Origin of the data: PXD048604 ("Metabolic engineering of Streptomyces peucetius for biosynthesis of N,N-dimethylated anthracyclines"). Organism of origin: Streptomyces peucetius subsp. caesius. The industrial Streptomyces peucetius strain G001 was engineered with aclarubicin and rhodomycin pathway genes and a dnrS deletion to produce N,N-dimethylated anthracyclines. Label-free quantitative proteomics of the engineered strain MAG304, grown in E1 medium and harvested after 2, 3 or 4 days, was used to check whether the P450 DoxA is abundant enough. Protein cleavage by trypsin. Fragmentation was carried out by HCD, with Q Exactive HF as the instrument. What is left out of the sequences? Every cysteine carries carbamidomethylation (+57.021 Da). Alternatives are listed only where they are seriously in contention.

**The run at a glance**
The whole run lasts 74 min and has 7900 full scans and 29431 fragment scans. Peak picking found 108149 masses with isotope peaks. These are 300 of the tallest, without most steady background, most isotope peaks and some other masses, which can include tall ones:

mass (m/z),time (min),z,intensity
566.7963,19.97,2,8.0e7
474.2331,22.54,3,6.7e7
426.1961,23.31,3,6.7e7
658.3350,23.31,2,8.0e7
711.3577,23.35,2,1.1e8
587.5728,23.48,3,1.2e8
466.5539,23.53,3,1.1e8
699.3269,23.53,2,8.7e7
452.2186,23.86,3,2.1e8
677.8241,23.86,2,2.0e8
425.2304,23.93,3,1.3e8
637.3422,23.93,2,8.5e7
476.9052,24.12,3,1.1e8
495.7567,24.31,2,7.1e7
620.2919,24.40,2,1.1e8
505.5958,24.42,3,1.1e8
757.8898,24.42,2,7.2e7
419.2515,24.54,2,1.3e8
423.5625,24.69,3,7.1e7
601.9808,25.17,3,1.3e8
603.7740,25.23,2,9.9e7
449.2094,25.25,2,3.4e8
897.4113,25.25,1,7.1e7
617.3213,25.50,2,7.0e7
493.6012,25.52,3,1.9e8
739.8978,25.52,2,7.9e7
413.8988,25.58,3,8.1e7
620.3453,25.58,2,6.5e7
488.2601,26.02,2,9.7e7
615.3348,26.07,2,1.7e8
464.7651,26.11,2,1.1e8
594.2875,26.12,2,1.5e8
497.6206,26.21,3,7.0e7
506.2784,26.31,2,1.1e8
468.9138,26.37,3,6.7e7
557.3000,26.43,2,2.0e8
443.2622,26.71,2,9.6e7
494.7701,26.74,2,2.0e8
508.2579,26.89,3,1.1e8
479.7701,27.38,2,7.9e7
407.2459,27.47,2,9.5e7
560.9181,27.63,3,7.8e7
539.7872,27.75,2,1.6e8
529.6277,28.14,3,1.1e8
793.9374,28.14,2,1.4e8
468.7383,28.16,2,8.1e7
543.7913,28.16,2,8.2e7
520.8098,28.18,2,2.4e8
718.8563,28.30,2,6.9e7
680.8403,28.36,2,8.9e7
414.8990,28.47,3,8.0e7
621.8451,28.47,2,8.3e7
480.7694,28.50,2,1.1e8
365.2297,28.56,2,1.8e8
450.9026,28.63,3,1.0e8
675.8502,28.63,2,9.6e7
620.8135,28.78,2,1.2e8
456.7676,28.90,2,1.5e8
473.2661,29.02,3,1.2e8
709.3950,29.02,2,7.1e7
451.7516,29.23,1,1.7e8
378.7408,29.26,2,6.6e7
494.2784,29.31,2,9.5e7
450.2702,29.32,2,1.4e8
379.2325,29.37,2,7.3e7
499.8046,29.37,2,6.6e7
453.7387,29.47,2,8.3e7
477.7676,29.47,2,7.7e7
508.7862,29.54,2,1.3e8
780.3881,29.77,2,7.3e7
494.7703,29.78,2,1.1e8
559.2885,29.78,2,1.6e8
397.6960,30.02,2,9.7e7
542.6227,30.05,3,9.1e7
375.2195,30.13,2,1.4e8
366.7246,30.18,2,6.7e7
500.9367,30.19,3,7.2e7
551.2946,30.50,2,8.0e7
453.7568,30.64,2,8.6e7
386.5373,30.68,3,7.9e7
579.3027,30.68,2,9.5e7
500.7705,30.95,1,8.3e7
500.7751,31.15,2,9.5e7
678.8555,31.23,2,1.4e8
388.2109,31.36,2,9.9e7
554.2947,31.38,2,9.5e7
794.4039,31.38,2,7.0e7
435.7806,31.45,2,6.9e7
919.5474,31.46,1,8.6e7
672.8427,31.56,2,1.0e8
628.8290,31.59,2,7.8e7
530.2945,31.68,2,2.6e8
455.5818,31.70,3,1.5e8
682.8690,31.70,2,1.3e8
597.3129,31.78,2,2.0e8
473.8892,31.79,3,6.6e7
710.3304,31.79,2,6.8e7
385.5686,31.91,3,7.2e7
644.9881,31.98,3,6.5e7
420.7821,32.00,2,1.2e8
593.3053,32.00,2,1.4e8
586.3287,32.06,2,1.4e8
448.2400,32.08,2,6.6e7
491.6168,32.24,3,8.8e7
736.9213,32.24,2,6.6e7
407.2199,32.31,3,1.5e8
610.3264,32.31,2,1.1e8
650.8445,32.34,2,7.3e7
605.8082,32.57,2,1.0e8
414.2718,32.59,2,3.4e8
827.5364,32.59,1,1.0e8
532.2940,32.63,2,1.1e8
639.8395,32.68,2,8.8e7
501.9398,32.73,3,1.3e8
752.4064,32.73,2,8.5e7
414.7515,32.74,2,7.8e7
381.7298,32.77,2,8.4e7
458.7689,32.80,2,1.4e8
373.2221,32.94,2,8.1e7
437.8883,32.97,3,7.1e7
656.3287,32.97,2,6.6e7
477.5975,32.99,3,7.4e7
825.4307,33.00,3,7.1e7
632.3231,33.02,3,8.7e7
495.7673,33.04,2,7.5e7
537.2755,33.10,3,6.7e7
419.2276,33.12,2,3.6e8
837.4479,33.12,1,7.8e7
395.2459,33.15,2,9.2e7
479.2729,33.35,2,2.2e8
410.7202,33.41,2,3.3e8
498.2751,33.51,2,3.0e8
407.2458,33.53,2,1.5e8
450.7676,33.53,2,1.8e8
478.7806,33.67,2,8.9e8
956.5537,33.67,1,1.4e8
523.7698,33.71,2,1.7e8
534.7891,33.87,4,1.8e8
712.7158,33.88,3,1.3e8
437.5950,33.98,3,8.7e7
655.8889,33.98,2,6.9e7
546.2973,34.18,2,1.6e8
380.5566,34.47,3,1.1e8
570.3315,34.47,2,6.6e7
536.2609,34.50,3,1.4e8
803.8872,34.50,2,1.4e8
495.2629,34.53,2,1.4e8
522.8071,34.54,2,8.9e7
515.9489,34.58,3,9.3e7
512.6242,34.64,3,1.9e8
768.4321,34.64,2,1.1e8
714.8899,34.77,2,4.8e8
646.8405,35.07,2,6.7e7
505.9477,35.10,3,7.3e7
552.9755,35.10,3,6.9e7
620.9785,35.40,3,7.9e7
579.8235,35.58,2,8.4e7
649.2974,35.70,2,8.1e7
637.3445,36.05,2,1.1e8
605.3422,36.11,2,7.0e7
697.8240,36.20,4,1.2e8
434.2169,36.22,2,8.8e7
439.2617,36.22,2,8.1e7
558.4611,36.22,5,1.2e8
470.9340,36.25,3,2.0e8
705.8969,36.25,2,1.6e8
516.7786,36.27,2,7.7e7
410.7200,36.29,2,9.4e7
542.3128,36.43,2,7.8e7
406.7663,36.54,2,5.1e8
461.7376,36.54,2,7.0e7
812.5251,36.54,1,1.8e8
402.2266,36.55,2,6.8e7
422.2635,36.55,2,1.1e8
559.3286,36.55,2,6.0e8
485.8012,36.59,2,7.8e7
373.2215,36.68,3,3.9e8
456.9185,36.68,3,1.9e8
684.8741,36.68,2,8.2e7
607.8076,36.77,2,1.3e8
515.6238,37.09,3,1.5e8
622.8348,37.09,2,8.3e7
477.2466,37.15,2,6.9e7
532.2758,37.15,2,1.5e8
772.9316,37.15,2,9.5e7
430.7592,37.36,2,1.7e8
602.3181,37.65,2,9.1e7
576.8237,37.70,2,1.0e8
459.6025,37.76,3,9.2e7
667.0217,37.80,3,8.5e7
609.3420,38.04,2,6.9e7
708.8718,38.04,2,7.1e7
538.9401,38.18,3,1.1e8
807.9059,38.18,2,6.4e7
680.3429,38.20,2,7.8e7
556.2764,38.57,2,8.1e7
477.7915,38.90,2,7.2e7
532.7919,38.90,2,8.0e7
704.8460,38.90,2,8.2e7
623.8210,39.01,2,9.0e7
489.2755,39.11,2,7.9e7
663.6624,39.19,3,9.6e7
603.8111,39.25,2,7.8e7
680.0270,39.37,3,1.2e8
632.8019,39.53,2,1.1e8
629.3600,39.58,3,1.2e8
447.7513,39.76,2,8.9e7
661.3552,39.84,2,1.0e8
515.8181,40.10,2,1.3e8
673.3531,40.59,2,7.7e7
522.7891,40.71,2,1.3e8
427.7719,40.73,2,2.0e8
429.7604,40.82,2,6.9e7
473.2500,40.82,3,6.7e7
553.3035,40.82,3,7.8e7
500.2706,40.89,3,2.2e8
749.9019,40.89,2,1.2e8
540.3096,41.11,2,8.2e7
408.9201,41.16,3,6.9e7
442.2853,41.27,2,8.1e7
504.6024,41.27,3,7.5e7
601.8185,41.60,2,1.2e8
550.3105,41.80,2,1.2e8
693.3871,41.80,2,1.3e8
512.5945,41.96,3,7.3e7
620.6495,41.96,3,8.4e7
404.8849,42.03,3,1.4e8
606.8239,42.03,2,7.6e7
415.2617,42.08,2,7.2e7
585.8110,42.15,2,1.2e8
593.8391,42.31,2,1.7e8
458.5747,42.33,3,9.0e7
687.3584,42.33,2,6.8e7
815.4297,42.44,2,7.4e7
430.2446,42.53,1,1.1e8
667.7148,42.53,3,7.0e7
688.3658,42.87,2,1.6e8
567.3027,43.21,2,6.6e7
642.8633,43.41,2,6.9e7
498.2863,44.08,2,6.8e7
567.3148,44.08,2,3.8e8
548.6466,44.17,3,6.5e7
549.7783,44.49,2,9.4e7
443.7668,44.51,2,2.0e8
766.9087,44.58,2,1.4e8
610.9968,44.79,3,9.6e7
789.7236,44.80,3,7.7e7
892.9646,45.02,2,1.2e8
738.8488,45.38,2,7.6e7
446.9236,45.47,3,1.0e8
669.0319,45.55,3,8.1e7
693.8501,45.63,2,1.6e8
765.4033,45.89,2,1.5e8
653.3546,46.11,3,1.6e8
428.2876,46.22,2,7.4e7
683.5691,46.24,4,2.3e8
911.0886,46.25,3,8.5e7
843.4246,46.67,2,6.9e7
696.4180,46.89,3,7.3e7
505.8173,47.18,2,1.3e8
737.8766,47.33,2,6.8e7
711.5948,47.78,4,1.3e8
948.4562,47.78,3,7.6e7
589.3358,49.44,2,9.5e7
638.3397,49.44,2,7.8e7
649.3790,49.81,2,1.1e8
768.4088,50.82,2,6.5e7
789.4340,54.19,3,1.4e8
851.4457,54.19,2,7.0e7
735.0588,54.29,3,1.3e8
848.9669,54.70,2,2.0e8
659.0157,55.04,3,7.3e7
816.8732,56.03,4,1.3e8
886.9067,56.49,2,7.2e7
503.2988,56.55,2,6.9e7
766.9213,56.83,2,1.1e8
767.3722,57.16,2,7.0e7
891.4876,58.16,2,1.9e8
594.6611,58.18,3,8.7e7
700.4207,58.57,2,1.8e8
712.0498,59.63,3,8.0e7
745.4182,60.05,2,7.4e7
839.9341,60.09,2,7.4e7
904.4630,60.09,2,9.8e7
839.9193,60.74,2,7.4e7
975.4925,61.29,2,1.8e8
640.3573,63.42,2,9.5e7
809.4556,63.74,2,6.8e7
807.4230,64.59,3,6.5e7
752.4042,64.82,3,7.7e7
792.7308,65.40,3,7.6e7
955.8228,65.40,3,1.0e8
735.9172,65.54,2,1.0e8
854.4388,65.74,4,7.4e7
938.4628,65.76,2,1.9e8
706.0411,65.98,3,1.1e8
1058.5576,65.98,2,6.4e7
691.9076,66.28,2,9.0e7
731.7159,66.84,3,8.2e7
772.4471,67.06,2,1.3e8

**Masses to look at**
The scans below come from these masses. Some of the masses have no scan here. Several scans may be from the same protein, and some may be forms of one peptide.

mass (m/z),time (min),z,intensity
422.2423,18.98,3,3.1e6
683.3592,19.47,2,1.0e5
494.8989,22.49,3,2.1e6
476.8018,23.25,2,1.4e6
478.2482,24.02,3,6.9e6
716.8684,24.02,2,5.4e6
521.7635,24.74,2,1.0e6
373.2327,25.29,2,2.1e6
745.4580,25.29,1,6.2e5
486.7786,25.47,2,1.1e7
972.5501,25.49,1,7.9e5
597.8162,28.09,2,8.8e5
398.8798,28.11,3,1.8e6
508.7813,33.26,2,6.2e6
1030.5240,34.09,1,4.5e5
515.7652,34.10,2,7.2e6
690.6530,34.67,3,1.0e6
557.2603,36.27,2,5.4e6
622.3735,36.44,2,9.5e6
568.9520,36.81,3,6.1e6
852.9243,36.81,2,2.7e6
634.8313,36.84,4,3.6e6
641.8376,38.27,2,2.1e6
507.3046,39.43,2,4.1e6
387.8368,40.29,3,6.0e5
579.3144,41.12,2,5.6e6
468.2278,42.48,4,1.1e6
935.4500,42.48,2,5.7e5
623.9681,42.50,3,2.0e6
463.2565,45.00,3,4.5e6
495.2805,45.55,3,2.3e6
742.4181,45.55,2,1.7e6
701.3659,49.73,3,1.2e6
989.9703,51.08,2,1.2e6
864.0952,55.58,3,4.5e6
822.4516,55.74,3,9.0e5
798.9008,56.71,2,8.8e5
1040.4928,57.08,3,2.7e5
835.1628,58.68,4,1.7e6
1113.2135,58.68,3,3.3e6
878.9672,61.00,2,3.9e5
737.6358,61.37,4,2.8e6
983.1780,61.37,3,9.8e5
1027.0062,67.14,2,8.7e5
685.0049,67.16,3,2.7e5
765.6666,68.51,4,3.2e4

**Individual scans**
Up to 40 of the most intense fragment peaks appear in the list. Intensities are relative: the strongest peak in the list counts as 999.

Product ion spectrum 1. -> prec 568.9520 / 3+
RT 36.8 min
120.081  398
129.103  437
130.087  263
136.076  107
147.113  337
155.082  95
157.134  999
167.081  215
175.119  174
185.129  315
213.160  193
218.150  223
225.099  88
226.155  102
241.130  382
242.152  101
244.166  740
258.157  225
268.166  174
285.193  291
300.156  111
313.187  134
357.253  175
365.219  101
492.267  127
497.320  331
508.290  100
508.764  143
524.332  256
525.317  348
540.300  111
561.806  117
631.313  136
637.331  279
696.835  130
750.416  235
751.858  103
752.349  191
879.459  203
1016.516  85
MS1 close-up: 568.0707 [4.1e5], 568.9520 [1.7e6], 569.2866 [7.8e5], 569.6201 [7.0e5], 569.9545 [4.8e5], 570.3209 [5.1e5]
Best match: ALQMGTSHELGTNFAK 0.99
Labelled peaks:
- Imm-F, 120.081
- y1-H2O+, 129.103
- y1-NH3+, 130.087
- y1+, 147.113
- a2+, 157.134
- b2+, 185.129
- y2+, 218.150
- int SH, 225.099
- int LQ, 242.152
- a3+, 285.193
- int ELG, 300.156
- b3+, 313.187
- y3+, 365.219
- y9++, 508.764
- y12++, 631.313
- y6+, 637.331
- y13++, 696.835
- y7+, 750.416
- y14-H2O++, 751.858
- y14-NH3++, 752.349
- y8+, 879.459
- y9+, 1016.516

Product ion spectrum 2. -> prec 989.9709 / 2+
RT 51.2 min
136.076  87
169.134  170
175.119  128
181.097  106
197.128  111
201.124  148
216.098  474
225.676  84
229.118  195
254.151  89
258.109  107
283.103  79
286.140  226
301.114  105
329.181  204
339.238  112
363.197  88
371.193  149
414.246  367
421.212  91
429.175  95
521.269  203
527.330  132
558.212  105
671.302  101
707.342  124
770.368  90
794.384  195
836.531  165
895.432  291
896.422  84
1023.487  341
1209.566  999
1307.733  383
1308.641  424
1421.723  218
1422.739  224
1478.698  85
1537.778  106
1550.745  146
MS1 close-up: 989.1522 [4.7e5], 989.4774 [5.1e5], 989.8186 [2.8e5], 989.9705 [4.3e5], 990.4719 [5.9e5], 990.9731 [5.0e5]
Best match: DGQQELVWQTSWGTSTR 0.99
Labelled peaks:
- y1+, 175.119
- int QE, 258.109
- b3-H2O+, 283.103
- b3+, 301.114
- y3+, 363.197
- int QEL, 371.193
- b4+, 429.175
- y5+, 521.269
- b5+, 558.212
- b6+, 671.302
- y6+, 707.342
- b7+, 770.368
- y7+, 794.384
- y8+, 895.432
- y9+, 1023.487
- y10+, 1209.566
- y11+, 1308.641
- y12+, 1421.723
- y13+, 1550.745
Another precursor seems to contribute: SQIIDDPESGTPLVIPAAR/2 at m/z 990.03, with b2+ 216.098, b3+ 329.181, y4+ 414.246, y5+ 527.330, y8+ 836.531, y13+ 1307.733, y15+ 1537.778

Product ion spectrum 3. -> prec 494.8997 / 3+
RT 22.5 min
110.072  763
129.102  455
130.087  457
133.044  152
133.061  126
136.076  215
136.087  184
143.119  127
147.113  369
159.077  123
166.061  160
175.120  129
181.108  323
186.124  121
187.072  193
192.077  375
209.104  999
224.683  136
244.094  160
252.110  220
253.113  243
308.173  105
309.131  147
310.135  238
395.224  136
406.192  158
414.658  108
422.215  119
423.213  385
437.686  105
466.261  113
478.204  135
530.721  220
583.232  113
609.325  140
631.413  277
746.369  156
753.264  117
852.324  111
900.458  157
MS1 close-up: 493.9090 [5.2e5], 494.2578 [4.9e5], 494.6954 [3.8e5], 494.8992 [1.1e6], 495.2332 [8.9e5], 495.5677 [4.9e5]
Best match: unidentified

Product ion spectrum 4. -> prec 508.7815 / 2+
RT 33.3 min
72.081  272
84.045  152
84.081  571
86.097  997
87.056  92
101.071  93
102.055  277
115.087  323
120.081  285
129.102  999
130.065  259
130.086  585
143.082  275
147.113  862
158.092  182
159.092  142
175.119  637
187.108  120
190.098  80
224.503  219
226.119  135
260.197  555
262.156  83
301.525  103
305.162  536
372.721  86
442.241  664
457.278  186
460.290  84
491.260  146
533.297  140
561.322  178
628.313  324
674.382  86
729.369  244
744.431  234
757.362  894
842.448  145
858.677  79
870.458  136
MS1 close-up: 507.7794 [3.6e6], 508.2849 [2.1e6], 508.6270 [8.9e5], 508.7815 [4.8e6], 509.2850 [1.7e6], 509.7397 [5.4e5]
Best match: RAVDWELK 0.98
Labelled peaks:
- Imm-V, 72.081
- Imm-E-H2O, 84.045
- Imm-K-NH3, 84.081
- Imm-L/I, 86.097
- Imm-E, 102.055
- y1-H2O+, 129.102
- y1-NH3+, 130.086
- y1+, 147.113
- Imm-W, 159.092
- y2+, 260.197
- b4+, 442.241
- a6+, 729.369
- b6+, 757.362
- y7-H2O+, 842.448

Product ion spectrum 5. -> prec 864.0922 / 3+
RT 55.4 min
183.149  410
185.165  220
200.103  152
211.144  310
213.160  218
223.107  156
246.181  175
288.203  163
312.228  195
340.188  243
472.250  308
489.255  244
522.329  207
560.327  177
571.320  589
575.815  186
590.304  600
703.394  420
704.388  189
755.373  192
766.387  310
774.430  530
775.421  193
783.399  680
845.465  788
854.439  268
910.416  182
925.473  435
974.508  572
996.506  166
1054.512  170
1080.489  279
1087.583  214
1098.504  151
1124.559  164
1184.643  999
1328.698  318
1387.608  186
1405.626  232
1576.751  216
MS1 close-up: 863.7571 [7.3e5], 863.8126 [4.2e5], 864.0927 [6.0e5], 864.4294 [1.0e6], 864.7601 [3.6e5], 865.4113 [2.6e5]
Best match: LVHGESGTETSYGSPLEAALTWQR via the M+1 peak 0.99
Labelled peaks:
- int PL-CO, 183.149
- a2+, 185.165
- int PL, 211.144
- b2+, 213.160
- int PLE, 340.188
- y3+, 489.255
- y4+, 590.304
- y5+, 703.394
- y6+, 774.430
- y7+, 845.465
- b9+, 910.416
- y8+, 974.508
- b11-H2O+, 1080.489
- y9+, 1087.583
- b11+, 1098.504
- y10+, 1184.643
- y12+, 1328.698
- b14-H2O+, 1387.608
- b14+, 1405.626

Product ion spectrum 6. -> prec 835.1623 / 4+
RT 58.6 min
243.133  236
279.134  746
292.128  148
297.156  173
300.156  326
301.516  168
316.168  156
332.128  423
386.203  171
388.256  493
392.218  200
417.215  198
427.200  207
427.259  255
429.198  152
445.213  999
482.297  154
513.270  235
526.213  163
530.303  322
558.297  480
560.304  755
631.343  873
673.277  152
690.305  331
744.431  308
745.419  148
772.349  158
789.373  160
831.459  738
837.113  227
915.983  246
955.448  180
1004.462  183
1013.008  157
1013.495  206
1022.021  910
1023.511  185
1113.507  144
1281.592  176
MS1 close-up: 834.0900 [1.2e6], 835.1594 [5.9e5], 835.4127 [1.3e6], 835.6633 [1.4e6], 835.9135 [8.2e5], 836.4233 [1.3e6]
Best match: DALENFVQSYQPDAASREEVGTVSLAGDGIAK 0.90
Labelled peaks:
- int LE, 243.133
- int YQ, 292.128
- b3+, 300.156
- y4+, 388.256
- b4+, 429.198
- b5-NH3+, 526.213
- y6+, 560.304
- y7+, 631.343
- b6-NH3+, 673.277
- b6+, 690.305
- y8+, 744.431
- b7-NH3+, 772.349
- b7+, 789.373
- y9+, 831.459
- y19++, 915.983
- b9+, 1004.462
- y21-H2O++, 1013.008
- y29+++, 1013.495
- y21++, 1022.021

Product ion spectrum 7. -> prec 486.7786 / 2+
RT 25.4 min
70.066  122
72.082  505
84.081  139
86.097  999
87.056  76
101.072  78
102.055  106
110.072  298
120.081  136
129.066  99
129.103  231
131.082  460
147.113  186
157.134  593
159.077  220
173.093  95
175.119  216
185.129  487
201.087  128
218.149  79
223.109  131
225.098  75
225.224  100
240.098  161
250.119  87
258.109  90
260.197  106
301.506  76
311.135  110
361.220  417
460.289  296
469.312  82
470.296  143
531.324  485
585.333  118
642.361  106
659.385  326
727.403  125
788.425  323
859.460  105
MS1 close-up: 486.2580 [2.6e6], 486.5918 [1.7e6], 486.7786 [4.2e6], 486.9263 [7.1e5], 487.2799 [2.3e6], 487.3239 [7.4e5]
Best match: LAEQAVSVR 0.99
Labelled peaks:
- Imm-V, 72.082
- Imm-L/I, 86.097
- Imm-Q, 101.072
- Imm-E, 102.055
- a2+, 157.134
- int AE-CO, 173.093
- y1+, 175.119
- b2+, 185.129
- int AE, 201.087
- int EQ-H2O, 240.098
- int EQ, 258.109
- y3+, 361.220
- y4+, 460.289
- y5+, 531.324
- y6-NH3+, 642.361
- y6+, 659.385
- y7+, 788.425
- y8+, 859.460

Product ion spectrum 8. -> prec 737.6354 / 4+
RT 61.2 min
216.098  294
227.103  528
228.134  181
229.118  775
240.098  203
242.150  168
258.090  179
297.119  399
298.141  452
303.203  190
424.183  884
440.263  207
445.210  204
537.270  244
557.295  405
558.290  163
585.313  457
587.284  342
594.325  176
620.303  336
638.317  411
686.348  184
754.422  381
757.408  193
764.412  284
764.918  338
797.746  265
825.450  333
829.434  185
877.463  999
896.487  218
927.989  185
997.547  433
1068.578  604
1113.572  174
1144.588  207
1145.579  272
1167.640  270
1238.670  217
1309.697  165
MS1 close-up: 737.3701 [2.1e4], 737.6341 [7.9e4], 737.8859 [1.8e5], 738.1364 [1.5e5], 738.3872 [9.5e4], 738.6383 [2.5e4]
Best match: DLINTPPNDLTPEAFAAVATAAGKEHGVK 0.99
Labelled peaks:
- int NT, 216.098
- int PE, 227.103
- int IN, 228.134
- b2+, 229.118
- int AAV, 242.150
- int PEA, 298.141
- y3+, 303.203
- int PPND, 424.183
- y4+, 440.263
- int PEAF, 445.210
- int PPNDL, 537.270
- b5+, 557.295
- y18+++, 585.313
- int PEAFAA, 587.284
- int PPNDLT, 638.317
- y7+, 754.422
- y16++, 764.412
- y16++ isotope, 764.918
- y24+++, 797.746
- y8+, 825.450
- y18++, 877.463
- y9+, 896.487
- y19++, 927.989
- y10+, 997.547
- y11+, 1068.578
- y12+, 1167.640
- y13+, 1238.670
- y14+, 1309.697

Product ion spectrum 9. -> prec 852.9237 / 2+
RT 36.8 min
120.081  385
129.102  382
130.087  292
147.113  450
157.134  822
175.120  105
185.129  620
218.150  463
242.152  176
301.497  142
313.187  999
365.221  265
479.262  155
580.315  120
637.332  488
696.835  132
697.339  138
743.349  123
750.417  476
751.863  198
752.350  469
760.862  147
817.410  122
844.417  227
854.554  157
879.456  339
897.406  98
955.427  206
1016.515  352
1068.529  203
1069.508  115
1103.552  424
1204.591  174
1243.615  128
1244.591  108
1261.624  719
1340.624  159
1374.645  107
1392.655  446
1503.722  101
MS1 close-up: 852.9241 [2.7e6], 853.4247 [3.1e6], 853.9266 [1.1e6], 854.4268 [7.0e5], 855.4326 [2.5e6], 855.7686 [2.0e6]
Same neutral mass as scan 1, in a different charge state and at about the same time. Shared peaks include that scan's y1+, y2+, y3+, y6+, y7+, y8+, y9+ and y13++.
Best match: ALQMGTSHELGTNFAK 0.99
Labelled peaks:
- Imm-F, 120.081
- y1-H2O+, 129.102
- y1-NH3+, 130.087
- y1+, 147.113
- a2+, 157.134
- b2+, 185.129
- y2+, 218.150
- int LQ, 242.152
- b3+, 313.187
- y3+, 365.221
- y4+, 479.262
- y5+, 580.315
- y6+, 637.332
- y13++, 696.835
- y13++ isotope, 697.339
- y7+, 750.417
- y14-H2O++, 751.863
- y14-NH3++, 752.350
- y14++, 760.862
- y15++, 817.410
- prec-NH3++, 844.417
- y8+, 879.456
- b9+, 955.427
- y9+, 1016.515
- b10+, 1068.529
- y10+, 1103.552
- y11+, 1204.591
- y12-H2O+, 1243.615
- y12-NH3+, 1244.591
- y12+, 1261.624
- b13+, 1340.624
- y13-H2O+, 1374.645
- y13+, 1392.655

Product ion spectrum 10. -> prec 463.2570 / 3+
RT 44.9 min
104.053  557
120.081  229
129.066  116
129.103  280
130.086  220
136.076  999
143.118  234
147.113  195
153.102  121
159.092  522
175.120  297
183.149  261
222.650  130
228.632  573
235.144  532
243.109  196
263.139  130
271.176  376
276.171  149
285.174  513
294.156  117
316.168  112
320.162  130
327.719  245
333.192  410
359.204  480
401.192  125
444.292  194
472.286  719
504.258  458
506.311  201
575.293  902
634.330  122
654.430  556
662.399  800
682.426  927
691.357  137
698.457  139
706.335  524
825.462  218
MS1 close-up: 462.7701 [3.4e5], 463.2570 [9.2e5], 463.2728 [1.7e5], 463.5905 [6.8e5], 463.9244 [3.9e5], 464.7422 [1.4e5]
Best match: TTRIPLMAGNWK 0.99
Labelled peaks:
- Imm-M, 104.053
- int AG, 129.066
- y1-H2O+, 129.103
- y1-NH3+, 130.086
- y1+, 147.113
- Imm-W, 159.092
- int AGN, 243.109
- b5-H2O++, 276.171
- b5++, 285.174
- y2-NH3+, 316.168
- y2+, 333.192
- b3+, 359.204
- a4+, 444.292
- b4+, 472.286
- y4+, 504.258
- y5+, 575.293
- a6+, 654.430
- b6+, 682.426
- y6+, 706.335

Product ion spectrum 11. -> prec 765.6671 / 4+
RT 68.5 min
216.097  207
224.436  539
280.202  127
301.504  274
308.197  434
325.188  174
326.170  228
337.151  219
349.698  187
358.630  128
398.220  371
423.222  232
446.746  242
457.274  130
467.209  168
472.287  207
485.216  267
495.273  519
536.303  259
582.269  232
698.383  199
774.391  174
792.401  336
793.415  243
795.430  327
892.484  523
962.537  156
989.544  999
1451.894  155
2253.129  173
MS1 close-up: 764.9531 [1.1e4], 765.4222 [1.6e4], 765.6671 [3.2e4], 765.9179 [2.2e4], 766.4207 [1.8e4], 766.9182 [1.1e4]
Best match: QQPMPPLPPLDLLAELTNTPPPPETPVR via the M+1 peak 0.85
Labelled peaks:
- int TN, 216.097
- int PPL, 308.197
- int PLD, 326.170
- b3-NH3+, 337.151
- y6++, 349.698
- y7++, 398.220
- int PPLD, 423.222
- y8++, 446.746
- b4-H2O+, 467.209
- y4+, 472.287
- b4+, 485.216
- y9++, 495.273
- int PPLDL, 536.303
- b5+, 582.269
- y6+, 698.383
- b7-H2O+, 774.391
- b7+, 792.401
- y7+, 795.430
- y8+, 892.484
- y9+, 989.544

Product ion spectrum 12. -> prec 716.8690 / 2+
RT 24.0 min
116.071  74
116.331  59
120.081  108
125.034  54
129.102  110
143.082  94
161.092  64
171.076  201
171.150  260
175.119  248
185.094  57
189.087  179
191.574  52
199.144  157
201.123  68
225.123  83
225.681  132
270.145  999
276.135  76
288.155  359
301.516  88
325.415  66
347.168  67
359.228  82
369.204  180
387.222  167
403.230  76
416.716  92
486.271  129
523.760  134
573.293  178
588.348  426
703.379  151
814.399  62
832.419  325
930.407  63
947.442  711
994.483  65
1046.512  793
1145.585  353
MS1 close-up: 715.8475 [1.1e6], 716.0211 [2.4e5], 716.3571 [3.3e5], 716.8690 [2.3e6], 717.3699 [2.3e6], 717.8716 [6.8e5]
Best match: STVVVDEDGKVER 0.99
Labelled peaks:
- a2+, 161.092
- b2-H2O+, 171.076
- int VV-CO, 171.150
- y1+, 175.119
- b2+, 189.087
- int VV, 199.144
- int TV, 201.123
- b3-H2O+, 270.145
- b3+, 288.155
- a4+, 359.228
- b4+, 387.222
- y3+, 403.230
- y7++, 416.716
- y9++, 523.760
- y10++, 573.293
- y5+, 588.348
- y6+, 703.379
- y7-H2O+, 814.399
- y7+, 832.419
- y8-NH3+, 930.407
- y8+, 947.442
- y9+, 1046.512
- y10+, 1145.585

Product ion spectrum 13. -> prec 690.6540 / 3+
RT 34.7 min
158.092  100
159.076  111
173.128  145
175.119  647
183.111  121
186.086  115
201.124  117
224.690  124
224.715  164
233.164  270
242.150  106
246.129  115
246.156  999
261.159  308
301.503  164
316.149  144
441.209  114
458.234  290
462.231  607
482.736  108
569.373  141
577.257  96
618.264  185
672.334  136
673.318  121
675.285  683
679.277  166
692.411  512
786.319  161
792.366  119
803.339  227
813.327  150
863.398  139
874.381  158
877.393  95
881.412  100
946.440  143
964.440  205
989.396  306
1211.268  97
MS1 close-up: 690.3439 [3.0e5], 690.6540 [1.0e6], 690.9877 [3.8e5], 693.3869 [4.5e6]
Best match: EPHTMTLATVDAQGCPDAR 0.99
Labelled peaks:
- y1-NH3+, 158.092
- int TV-CO, 173.128
- y1+, 175.119
- int TV-H2O, 183.111
- int QG, 186.086
- int TV, 201.124
- y2+, 246.156
- int TVD, 316.149
- b8++, 441.209
- y4+, 458.234
- b9-H2O++, 482.736
- y5+, 618.264
- y6+, 675.285
- b6-H2O+, 679.277
- y7-NH3+, 786.319
- b7-H2O+, 792.366
- y7+, 803.339
- b8-H2O+, 863.398
- y8+, 874.381
- b8+, 881.412
- b9-H2O+, 964.440
- y9+, 989.396

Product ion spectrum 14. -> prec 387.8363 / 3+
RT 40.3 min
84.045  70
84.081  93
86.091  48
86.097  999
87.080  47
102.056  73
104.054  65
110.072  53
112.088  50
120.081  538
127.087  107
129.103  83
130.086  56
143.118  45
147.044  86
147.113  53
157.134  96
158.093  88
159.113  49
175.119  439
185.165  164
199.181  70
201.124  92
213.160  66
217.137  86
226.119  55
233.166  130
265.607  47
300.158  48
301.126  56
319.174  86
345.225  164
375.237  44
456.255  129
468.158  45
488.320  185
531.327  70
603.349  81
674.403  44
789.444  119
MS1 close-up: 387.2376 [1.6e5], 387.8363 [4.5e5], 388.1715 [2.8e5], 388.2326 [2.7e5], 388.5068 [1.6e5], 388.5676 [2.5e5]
Best match: not identified

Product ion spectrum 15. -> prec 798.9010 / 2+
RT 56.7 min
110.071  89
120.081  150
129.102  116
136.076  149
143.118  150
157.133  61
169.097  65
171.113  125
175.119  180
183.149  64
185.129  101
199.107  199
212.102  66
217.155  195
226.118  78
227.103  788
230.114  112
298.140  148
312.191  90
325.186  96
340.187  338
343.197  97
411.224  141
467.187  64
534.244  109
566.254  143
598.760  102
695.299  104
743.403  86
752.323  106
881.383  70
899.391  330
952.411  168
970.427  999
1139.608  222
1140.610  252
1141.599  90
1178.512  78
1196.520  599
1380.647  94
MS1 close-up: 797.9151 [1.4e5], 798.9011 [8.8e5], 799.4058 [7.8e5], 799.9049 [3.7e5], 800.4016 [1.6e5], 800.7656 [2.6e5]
Best match: EAEHVEGFAPELAVV 0.99
Labelled peaks:
- Imm-H, 110.071
- Imm-F, 120.081
- int AV-CO, 143.118
- int LA-CO, 157.133
- int AP, 169.097
- int AV, 171.113
- int LA, 185.129
- int PE-CO, 199.107
- y2+, 217.155
- int PE, 227.103
- int APE, 298.140
- int PEL, 340.187
- int APEL, 411.224
- b4+, 467.187
- b10++, 534.244
- b5+, 566.254
- b11++, 598.760
- b6+, 695.299
- b7+, 752.323
- b8-H2O+, 881.383
- b8+, 899.391
- b9-H2O+, 952.411
- b9+, 970.427
- b11-H2O+, 1178.512
- b11+, 1196.520
- b13+, 1380.647

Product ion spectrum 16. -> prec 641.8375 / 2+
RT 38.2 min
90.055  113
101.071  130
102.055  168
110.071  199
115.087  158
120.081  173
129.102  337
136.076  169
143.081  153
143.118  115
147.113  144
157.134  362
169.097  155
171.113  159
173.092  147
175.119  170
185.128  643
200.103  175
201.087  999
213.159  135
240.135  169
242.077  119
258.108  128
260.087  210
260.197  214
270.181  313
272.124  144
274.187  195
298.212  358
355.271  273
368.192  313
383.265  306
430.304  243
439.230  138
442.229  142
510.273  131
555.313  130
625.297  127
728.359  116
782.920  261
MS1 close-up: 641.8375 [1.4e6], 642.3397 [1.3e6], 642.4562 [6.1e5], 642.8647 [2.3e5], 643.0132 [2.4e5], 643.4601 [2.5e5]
Best match: ALIAGEPAAQAAEA 0.90
Labelled peaks:
- y1+, 90.055
- Imm-Q, 101.071
- Imm-E, 102.055
- a2+, 157.134
- b2+, 185.128
- y2-H2O+, 201.087
- int PAA, 240.135
- int AGE, 258.108
- y3-H2O+, 272.124
- b3+, 298.212
- int PAAQ, 368.192
- int PAAQA, 439.230
- b6+, 555.313
- y8+, 728.359

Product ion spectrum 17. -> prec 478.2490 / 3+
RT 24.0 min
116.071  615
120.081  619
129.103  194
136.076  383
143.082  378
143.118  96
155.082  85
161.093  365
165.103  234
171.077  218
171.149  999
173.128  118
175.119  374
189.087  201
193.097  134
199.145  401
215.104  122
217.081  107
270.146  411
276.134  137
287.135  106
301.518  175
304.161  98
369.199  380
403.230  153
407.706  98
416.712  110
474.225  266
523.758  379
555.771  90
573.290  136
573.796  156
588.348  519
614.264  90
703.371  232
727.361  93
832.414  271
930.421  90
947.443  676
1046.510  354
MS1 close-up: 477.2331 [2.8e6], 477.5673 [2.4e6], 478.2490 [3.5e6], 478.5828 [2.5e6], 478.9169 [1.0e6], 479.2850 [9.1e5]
Same neutral mass as scan 12, in a different charge state and at about the same time. Recurring here: scan 12's y5+, y6+, y7+, y7++, y8+, y9+, y9++ and y10++.
Best match: STVVVDEDGKVER 0.99
Labelled peaks:
- a2+, 161.093
- b2-H2O+, 171.077
- int VV-CO, 171.149
- y1+, 175.119
- b2+, 189.087
- int VV, 199.145
- int VD, 215.104
- b3-H2O+, 270.146
- y2-NH3+, 287.135
- y2+, 304.161
- y3+, 403.230
- y7-H2O++, 407.706
- y7++, 416.712
- y8++, 474.225
- y9++, 523.758
- y10++, 573.290
- y10++ isotope, 573.796
- y5+, 588.348
- y6+, 703.371
- y7+, 832.414
- y8-NH3+, 930.421
- y8+, 947.443
- y9+, 1046.510

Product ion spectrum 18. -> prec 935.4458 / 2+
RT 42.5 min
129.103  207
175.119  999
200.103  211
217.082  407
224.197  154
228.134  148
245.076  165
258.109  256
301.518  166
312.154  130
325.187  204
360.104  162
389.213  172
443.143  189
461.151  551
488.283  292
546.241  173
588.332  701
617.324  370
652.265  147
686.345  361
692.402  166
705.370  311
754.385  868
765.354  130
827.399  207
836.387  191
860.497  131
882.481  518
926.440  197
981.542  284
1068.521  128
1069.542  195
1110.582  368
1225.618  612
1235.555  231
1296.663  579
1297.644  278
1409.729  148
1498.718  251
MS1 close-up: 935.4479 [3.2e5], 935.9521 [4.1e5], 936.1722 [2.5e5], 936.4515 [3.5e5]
Best match: TDEDLADEVKHEVVDR 0.99
Labelled peaks:
- y1+, 175.119
- b2+, 217.082
- int DE, 245.076
- int DED, 360.104
- y3+, 389.213
- b4-H2O+, 443.143
- b4+, 461.151
- y4+, 488.283
- y5+, 617.324
- y12++, 705.370
- y6+, 754.385
- y14++, 827.399
- y7+, 882.481
- prec-H2O++, 926.440
- y8+, 981.542
- y9+, 1110.582
- y10+, 1225.618
- b11-H2O+, 1235.555
- y11+, 1296.663
- y12+, 1409.729

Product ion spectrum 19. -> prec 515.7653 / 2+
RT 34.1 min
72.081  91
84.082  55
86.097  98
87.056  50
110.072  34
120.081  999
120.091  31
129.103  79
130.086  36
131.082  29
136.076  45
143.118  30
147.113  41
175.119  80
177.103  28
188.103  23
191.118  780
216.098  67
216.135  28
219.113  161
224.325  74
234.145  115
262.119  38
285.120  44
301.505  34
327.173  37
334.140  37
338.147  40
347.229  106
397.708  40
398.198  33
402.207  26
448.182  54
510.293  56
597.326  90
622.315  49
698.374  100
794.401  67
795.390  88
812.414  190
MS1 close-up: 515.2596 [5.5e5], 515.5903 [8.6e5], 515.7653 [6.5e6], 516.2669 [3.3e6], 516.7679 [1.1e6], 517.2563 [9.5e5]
Best match: AFNTSYLSK 0.99
Labelled peaks:
- Imm-K-NH3, 84.082
- Imm-L/I, 86.097
- Imm-N, 87.056
- Imm-F, 120.081
- y1-H2O+, 129.103
- y1-NH3+, 130.086
- Imm-Y, 136.076
- y1+, 147.113
- int NT-CO, 188.103
- a2+, 191.118
- int NT, 216.098
- y2-H2O+, 216.135
- b2+, 219.113
- y2+, 234.145
- int FN, 262.119
- y3+, 347.229
- y7-H2O++, 397.708
- y7-NH3++, 398.198
- y4+, 510.293
- y5+, 597.326
- y6+, 698.374
- y7-H2O+, 794.401
- y7-NH3+, 795.390
- y7+, 812.414

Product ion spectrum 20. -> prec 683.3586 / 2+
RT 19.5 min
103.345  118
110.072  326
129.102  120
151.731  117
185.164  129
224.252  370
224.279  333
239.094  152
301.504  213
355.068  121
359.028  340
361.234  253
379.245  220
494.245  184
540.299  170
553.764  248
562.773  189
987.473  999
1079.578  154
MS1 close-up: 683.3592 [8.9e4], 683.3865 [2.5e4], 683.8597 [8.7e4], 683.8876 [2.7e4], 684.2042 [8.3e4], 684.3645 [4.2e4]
Best match: KLHPEVAESEAR 0.60
Labelled peaks:
- Imm-H, 110.072
- b3-H2O+, 361.234
- b3+, 379.245
- y9++, 494.245
- y10-H2O++, 553.764
- y10++, 562.773
- y9+, 987.473

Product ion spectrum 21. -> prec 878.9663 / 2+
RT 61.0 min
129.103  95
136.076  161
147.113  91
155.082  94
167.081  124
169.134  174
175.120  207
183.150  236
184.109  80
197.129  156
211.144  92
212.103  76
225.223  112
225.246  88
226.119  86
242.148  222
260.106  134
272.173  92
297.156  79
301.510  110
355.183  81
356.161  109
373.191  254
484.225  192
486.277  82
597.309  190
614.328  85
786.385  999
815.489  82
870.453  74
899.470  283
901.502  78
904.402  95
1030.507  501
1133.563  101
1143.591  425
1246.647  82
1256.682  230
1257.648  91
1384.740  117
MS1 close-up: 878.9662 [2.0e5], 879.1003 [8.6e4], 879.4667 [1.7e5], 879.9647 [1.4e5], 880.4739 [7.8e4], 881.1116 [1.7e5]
Best match: QMLQLLMIPSGNNAAR 0.99
Labelled peaks:
- y1+, 175.120
- int IP-CO, 183.150
- int IP, 211.144
- int LQ, 242.148
- b2+, 260.106
- b3-H2O+, 355.183
- b3-NH3+, 356.161
- b3+, 373.191
- b4-NH3+, 484.225
- int MLQL, 486.277
- b5-NH3+, 597.309
- b5+, 614.328
- y8+, 786.385
- prec-NH3++, 870.453
- y9+, 899.470
- y10+, 1030.507
- y11+, 1143.591
- y12+, 1256.682
- y13+, 1384.740

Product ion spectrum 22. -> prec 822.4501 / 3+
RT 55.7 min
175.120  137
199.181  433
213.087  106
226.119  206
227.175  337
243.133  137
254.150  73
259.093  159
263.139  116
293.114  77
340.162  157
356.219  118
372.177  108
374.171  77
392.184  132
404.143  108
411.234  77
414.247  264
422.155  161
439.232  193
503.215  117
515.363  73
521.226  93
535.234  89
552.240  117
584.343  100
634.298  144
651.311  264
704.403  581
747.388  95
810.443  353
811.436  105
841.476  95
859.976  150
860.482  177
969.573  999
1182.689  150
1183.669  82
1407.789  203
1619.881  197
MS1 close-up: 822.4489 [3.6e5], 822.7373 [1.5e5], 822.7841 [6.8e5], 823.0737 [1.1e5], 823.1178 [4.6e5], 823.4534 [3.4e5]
Best match: ILEEYVVPDPQNVPEEVLVRK 0.90
Labelled peaks:
- a2+, 199.181
- int PD, 213.087
- int PQ, 226.119
- b2+, 227.175
- int LE, 243.133
- int EE, 259.093
- int YV, 263.139
- int EY, 293.114
- int PQN, 340.162
- b3+, 356.219
- int LEE, 372.177
- int EYV-H2O, 374.171
- int EYV, 392.184
- int EEY-H2O, 404.143
- int EEY, 422.155
- int PQNV, 439.232
- y4+, 515.363
- int EEYV, 521.226
- int PDPQN, 552.240
- int PDPQNV, 651.311
- y12++, 704.403
- b6+, 747.388
- y14++, 810.443
- y15++, 859.976
- y15++ isotope, 860.482
- y8+, 969.573
- y10+, 1182.689
- y12+, 1407.789
- y14+, 1619.881

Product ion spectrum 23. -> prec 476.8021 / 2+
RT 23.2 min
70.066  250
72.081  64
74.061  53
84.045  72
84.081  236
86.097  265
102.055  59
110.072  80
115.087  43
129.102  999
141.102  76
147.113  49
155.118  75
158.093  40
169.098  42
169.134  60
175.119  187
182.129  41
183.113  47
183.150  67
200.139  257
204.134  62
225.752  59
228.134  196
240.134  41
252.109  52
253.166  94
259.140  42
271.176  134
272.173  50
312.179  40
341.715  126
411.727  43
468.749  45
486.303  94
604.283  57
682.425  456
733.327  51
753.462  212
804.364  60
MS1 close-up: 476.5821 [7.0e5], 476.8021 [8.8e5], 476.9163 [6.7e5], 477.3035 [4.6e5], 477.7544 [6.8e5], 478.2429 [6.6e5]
Best match: AKAPVLTPR 0.99
Labelled peaks:
- Imm-P, 70.066
- Imm-V, 72.081
- Imm-T, 74.061
- Imm-K-NH3, 84.081
- Imm-L/I, 86.097
- int AP-CO, 141.102
- y1-NH3+, 158.093
- int AP, 169.098
- y1+, 175.119
- b2-H2O+, 182.129
- b2-NH3+, 183.113
- b2+, 200.139
- b3-H2O+, 253.166
- b3+, 271.176
- y2+, 272.173
- y6++, 341.715
- y4+, 486.303
- y6+, 682.425
- y7+, 753.462

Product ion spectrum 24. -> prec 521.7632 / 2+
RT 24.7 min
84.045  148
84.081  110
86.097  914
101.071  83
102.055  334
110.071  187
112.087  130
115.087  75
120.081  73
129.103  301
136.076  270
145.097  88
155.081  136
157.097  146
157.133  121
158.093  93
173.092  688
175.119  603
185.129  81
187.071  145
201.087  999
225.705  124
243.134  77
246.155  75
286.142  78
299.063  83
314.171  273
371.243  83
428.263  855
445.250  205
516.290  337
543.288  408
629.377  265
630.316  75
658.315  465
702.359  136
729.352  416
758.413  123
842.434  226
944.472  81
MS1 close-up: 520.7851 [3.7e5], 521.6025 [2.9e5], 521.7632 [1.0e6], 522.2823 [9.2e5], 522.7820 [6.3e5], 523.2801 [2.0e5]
Best match: AELADN[Deamidated]GPVR 0.99
Labelled peaks:
- Imm-E-H2O, 84.045
- Imm-L/I, 86.097
- Imm-E, 102.055
- Imm-R-NH3, 112.087
- int GP, 155.081
- int LA-CO, 157.133
- y1-NH3+, 158.093
- a2+, 173.092
- y1+, 175.119
- int LA, 185.129
- int AD, 187.071
- b2+, 201.087
- int EL, 243.134
- b3+, 314.171
- y3+, 371.243
- y4+, 428.263
- y5+, 543.288
- y6+, 658.315
- y7+, 729.352
- y8+, 842.434

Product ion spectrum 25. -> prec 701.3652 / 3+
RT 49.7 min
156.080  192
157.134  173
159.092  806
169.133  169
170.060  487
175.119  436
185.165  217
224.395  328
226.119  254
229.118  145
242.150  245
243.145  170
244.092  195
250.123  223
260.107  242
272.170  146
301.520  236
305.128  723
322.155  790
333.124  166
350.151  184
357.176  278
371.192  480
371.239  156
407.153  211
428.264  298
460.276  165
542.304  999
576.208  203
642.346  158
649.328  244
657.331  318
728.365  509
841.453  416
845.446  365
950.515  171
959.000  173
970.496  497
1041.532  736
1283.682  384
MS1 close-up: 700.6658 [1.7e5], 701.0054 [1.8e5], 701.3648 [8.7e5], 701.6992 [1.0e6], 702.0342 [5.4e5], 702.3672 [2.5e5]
Compared with scan 24, this peptide measures about 1059.56 Da heavier. Recurring here: that scan's y1+, y3+ and y4+.
Best match: WYQDLINKAELADNGPVR 0.99
Labelled peaks:
- Imm-W, 159.092
- y1+, 175.119
- int DL, 229.118
- int NK, 243.145
- int QD, 244.092
- a2+, 322.155
- b2+, 350.151
- int QDL, 357.176
- y3+, 371.239
- y4+, 428.264
- y5+, 542.304
- b4-NH3+, 576.208
- y12++, 642.346
- y6+, 657.331
- y7+, 728.365
- y8+, 841.453
- y9+, 970.496
- y10+, 1041.532
- y12+, 1283.682

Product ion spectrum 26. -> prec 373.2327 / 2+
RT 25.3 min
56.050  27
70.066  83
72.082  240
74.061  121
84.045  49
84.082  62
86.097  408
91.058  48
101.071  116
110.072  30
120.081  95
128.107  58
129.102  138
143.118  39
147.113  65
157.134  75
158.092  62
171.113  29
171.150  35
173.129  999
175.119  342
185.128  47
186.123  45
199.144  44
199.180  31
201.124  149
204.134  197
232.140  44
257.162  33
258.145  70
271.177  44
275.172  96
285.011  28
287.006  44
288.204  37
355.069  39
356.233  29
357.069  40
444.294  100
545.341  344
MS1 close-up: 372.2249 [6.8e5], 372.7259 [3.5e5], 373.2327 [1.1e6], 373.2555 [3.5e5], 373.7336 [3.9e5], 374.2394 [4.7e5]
Best match: TVTGVIR 0.90
Labelled peaks:
- Imm-V, 72.082
- a1+, 74.061
- Imm-L/I, 86.097
- y1-NH3+, 158.092
- a2+, 173.129
- y1+, 175.119
- b2+, 201.124
- int VTG, 258.145
- y2-NH3+, 271.177
- y2+, 288.204
- y4+, 444.294
- y5+, 545.341

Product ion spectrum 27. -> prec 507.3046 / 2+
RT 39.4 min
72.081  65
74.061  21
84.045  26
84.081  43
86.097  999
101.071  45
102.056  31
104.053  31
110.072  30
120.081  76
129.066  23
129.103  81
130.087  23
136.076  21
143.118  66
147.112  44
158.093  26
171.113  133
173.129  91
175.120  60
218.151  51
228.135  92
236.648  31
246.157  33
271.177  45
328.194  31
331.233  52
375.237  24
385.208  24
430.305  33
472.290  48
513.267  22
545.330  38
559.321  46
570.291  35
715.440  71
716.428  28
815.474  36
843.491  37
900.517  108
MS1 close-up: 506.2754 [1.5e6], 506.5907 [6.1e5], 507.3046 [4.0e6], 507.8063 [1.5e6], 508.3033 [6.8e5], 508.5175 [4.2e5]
Best match: IGGAGLDVIAK 0.99
Labelled peaks:
- Imm-V, 72.081
- Imm-K-NH3, 84.081
- Imm-L/I, 86.097
- int GA-CO, 101.071
- int GA, 129.066
- y1-H2O+, 129.103
- y1-NH3+, 130.087
- a2+, 143.118
- y1+, 147.112
- b2+, 171.113
- y2+, 218.151
- b3+, 228.135
- y3+, 331.233
- int GLDV, 385.208
- y4+, 430.305
- y5+, 545.330
- y7+, 715.440
- y9+, 843.491
- y10+, 900.517

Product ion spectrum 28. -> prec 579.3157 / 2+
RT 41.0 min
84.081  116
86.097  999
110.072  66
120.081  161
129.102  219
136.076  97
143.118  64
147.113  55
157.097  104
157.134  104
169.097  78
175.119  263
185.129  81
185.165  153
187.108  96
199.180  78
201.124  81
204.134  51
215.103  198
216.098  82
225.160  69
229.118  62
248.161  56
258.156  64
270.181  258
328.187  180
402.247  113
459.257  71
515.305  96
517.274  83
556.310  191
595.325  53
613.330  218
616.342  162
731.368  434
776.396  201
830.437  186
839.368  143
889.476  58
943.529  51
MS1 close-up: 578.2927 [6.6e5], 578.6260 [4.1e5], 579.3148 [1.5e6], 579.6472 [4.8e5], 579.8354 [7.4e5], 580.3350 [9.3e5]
Best match: VDLVDVDQVR 0.99
Labelled peaks:
- Imm-L/I, 86.097
- y1+, 175.119
- a2+, 187.108
- int DL-CO, 201.124
- b2+, 215.103
- int DL, 229.118
- b3+, 328.187
- y3+, 402.247
- y4+, 517.274
- y5+, 616.342
- y6+, 731.368
- y7+, 830.437
- y8+, 943.529

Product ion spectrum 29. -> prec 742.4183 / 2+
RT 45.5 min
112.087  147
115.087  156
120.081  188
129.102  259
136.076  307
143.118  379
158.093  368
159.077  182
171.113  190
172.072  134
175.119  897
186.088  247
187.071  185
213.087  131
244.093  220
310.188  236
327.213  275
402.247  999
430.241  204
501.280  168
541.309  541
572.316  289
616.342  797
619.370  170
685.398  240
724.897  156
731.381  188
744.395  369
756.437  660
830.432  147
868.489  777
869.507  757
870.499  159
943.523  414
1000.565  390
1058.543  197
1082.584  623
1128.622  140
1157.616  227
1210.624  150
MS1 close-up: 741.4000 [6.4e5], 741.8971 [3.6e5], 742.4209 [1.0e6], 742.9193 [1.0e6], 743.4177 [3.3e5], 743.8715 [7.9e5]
Relative to scan 28, the neutral mass is about 326.21 Da heavier. The peaks in common include that scan's y1+, y3+, y5+, y7+ and y8+. Moved by the same mass: scan 28's b2+ to 541.309 (b5+ here).
Best match: GIRVDLVDVDQVR 0.99
Labelled peaks:
- Imm-R-NH3, 112.087
- a2+, 143.118
- y1-NH3+, 158.093
- b2+, 171.113
- y1+, 175.119
- int DQ, 244.093
- b3-NH3+, 310.188
- b3+, 327.213
- y3+, 402.247
- b5+, 541.309
- y5+, 616.342
- y7+, 830.432
- b8+, 868.489
- y8+, 943.523
- y9+, 1058.543
- b10+, 1082.584
- y10+, 1157.616

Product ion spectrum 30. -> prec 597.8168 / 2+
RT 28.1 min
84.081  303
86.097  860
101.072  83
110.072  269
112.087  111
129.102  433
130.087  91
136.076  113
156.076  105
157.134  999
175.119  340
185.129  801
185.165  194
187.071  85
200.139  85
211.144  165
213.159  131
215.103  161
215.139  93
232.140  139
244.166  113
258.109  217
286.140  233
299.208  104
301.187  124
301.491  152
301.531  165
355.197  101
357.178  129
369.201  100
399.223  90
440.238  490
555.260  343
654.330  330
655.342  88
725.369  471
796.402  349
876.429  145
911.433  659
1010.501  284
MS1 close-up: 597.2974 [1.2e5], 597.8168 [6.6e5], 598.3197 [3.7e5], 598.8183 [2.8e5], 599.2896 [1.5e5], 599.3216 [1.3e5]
Best match: ALVDAAVDAHGR 0.99
Labelled peaks:
- Imm-L/I, 86.097
- Imm-H, 110.072
- Imm-R-NH3, 112.087
- a2+, 157.134
- y1+, 175.119
- b2+, 185.129
- int LV-CO, 185.165
- int DA, 187.071
- int LV, 213.159
- int VD, 215.103
- y2+, 232.140
- int DAA, 258.109
- int VDA, 286.140
- int VDAA, 357.178
- y3+, 369.201
- b4+, 399.223
- y4+, 440.238
- y5+, 555.260
- y6+, 654.330
- y7+, 725.369
- y8+, 796.402
- y9+, 911.433
- y10+, 1010.501

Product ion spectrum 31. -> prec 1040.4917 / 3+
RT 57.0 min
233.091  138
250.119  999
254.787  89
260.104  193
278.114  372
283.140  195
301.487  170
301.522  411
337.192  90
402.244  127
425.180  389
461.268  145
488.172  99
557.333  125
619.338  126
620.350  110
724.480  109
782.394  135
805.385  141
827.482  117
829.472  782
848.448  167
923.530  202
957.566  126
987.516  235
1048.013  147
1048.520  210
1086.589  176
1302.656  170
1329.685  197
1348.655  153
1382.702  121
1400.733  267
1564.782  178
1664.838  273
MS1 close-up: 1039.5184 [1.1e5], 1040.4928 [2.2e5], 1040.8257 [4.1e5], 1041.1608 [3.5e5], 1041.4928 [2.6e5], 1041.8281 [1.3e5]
Best match: NYFGDGEELGMELTYANEEKPLGTAGSVK 0.90
Labelled peaks:
- a2+, 250.119
- b2-H2O+, 260.104
- b2+, 278.114
- b3+, 425.180
- y5+, 461.268
- y7+, 619.338
- y15++, 782.394
- y9+, 829.472
- y10+, 957.566
- y20++, 1048.013
- y20++ isotope, 1048.520
- y13+, 1329.685
- y14-H2O+, 1382.702
- y14+, 1400.733
- y16+, 1664.838

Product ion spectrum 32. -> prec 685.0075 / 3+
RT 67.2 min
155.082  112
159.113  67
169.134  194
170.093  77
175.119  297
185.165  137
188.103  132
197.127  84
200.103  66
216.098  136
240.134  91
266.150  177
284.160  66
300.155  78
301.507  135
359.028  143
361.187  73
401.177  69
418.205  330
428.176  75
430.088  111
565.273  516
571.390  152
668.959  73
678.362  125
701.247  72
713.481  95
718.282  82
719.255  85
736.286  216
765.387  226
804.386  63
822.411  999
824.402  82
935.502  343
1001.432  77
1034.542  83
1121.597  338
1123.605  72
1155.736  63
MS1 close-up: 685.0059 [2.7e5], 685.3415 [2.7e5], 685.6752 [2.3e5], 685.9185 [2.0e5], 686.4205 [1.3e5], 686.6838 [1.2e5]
Best match: GAAGSDYNPVSVIGSLFGGER 0.99
Labelled peaks:
- int PV-CO, 169.134
- y1+, 175.119
- int PV, 197.127
- b3+, 200.103
- int AGS, 216.098
- int PVS-H2O, 266.150
- int PVS, 284.160
- y3+, 361.187
- y4-NH3+, 401.177
- y4+, 418.205
- y5+, 565.273
- y6+, 678.362
- b8-H2O+, 718.282
- b8+, 736.286
- y7+, 765.387
- y8+, 822.411
- y9+, 935.502
- b11-H2O+, 1001.432
- y11+, 1121.597

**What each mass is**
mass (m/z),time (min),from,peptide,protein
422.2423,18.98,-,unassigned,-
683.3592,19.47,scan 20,KLHPEVAESEAR (uncertain),-
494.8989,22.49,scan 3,unassigned,-
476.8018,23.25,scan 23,AKAPVLTPR,proS
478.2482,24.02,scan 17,STVVVDEDGKVER,bcp
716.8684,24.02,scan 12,STVVVDEDGKVER,bcp
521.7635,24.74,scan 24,AELADN[Deamidated]GPVR,proS
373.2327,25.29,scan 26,TVTGVIR,bcp
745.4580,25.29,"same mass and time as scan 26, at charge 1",TVTGVIR,bcp
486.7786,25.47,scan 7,LAEQAVSVR,proS
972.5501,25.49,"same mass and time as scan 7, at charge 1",LAEQAVSVR,proS
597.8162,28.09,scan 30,ALVDAAVDAHGR,-
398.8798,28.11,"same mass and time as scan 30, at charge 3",ALVDAAVDAHGR,-
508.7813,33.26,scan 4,RAVDWELK,proS
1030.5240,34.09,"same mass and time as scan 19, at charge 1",AFNTSYLSK,proS
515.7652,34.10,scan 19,AFNTSYLSK,proS
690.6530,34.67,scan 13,EPHTMTLATVDAQGCPDAR,-
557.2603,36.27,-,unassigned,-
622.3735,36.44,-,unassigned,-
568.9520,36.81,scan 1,ALQMGTSHELGTNFAK,proS
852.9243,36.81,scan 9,ALQMGTSHELGTNFAK,proS
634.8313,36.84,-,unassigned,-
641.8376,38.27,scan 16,ALIAGEPAAQAAEA,-
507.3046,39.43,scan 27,IGGAGLDVIAK,-
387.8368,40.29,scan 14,unassigned,-
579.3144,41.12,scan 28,VDLVDVDQVR,khpA
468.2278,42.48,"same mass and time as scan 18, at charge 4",TDEDLADEVKHEVVDR,-
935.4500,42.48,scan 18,TDEDLADEVKHEVVDR,-
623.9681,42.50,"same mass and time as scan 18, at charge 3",TDEDLADEVKHEVVDR,-
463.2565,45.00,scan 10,TTRIPLMAGNWK,-
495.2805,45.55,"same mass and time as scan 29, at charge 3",GIRVDLVDVDQVR,khpA
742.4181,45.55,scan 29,GIRVDLVDVDQVR,khpA
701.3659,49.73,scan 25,WYQDLINKAELADNGPVR,proS
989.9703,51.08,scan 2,DGQQELVWQTSWGTSTR,proS
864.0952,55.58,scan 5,LVHGESGTETSYGSPLEAALTWQR via the M+1 peak,-
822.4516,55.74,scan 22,ILEEYVVPDPQNVPEEVLVRK,-
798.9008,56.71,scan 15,EAEHVEGFAPELAVV,proS
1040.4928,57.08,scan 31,NYFGDGEELGMELTYANEEKPLGTAGSVK,-
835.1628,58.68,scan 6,DALENFVQSYQPDAASREEVGTVSLAGDGIAK,-
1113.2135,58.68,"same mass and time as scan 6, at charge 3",DALENFVQSYQPDAASREEVGTVSLAGDGIAK,-
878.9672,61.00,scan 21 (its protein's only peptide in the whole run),QMLQLLMIPSGNNAAR,D-alanyl-D-alanine carboxypeptidase (A0ABY6I9R8) (rests on one peptide)
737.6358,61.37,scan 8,DLINTPPNDLTPEAFAAVATAAGKEHGVK,-
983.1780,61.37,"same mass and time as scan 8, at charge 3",DLINTPPNDLTPEAFAAVATAAGKEHGVK,-
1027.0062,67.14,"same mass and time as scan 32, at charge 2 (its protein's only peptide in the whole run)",GAAGSDYNPVSVIGSLFGGER,Peptidoglycan binding domain-containing protein (A0ABY6IB36) (rests on one peptide)
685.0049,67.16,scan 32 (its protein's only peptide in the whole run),GAAGSDYNPVSVIGSLFGGER,Peptidoglycan binding domain-containing protein (A0ABY6IB36) (rests on one peptide)
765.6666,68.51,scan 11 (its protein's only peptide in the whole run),QQPMPPLPPLDLLAELTNTPPPPETPVR via the M+1 peak,D-alanyl-D-alanine carboxypeptidase (A0ABY6I9R8) (rests on one peptide)

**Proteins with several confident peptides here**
- Scans 1, 2, 4, 7, 9, 15, 19, 23, 24 and 25: 9 peptides of Proline--tRNA ligase (proS, A0ABY6ICD6). These scans cover residues 2-10, 17-34, 80-94, 224-265, 332-339 and 436-444 of its 470 residues.
- Scans 11 and 21: 2 peptides of D-alanyl-D-alanine carboxypeptidase (OGH68_15375, A0ABY6I9R8). These scans cover residues 372-399 and 536-551 of its 805 residues.
- Scans 12, 17 and 26: 2 peptides of thioredoxin-dependent peroxiredoxin (bcp, A0ABY6I8L9). These scans cover residues 116-135 of its 155 residues.
- Scans 28 and 29: 2 peptides of RNA-binding protein KhpA (khpA, A0ABY6IER5). These scans cover residues 67-79 of its 79 residues.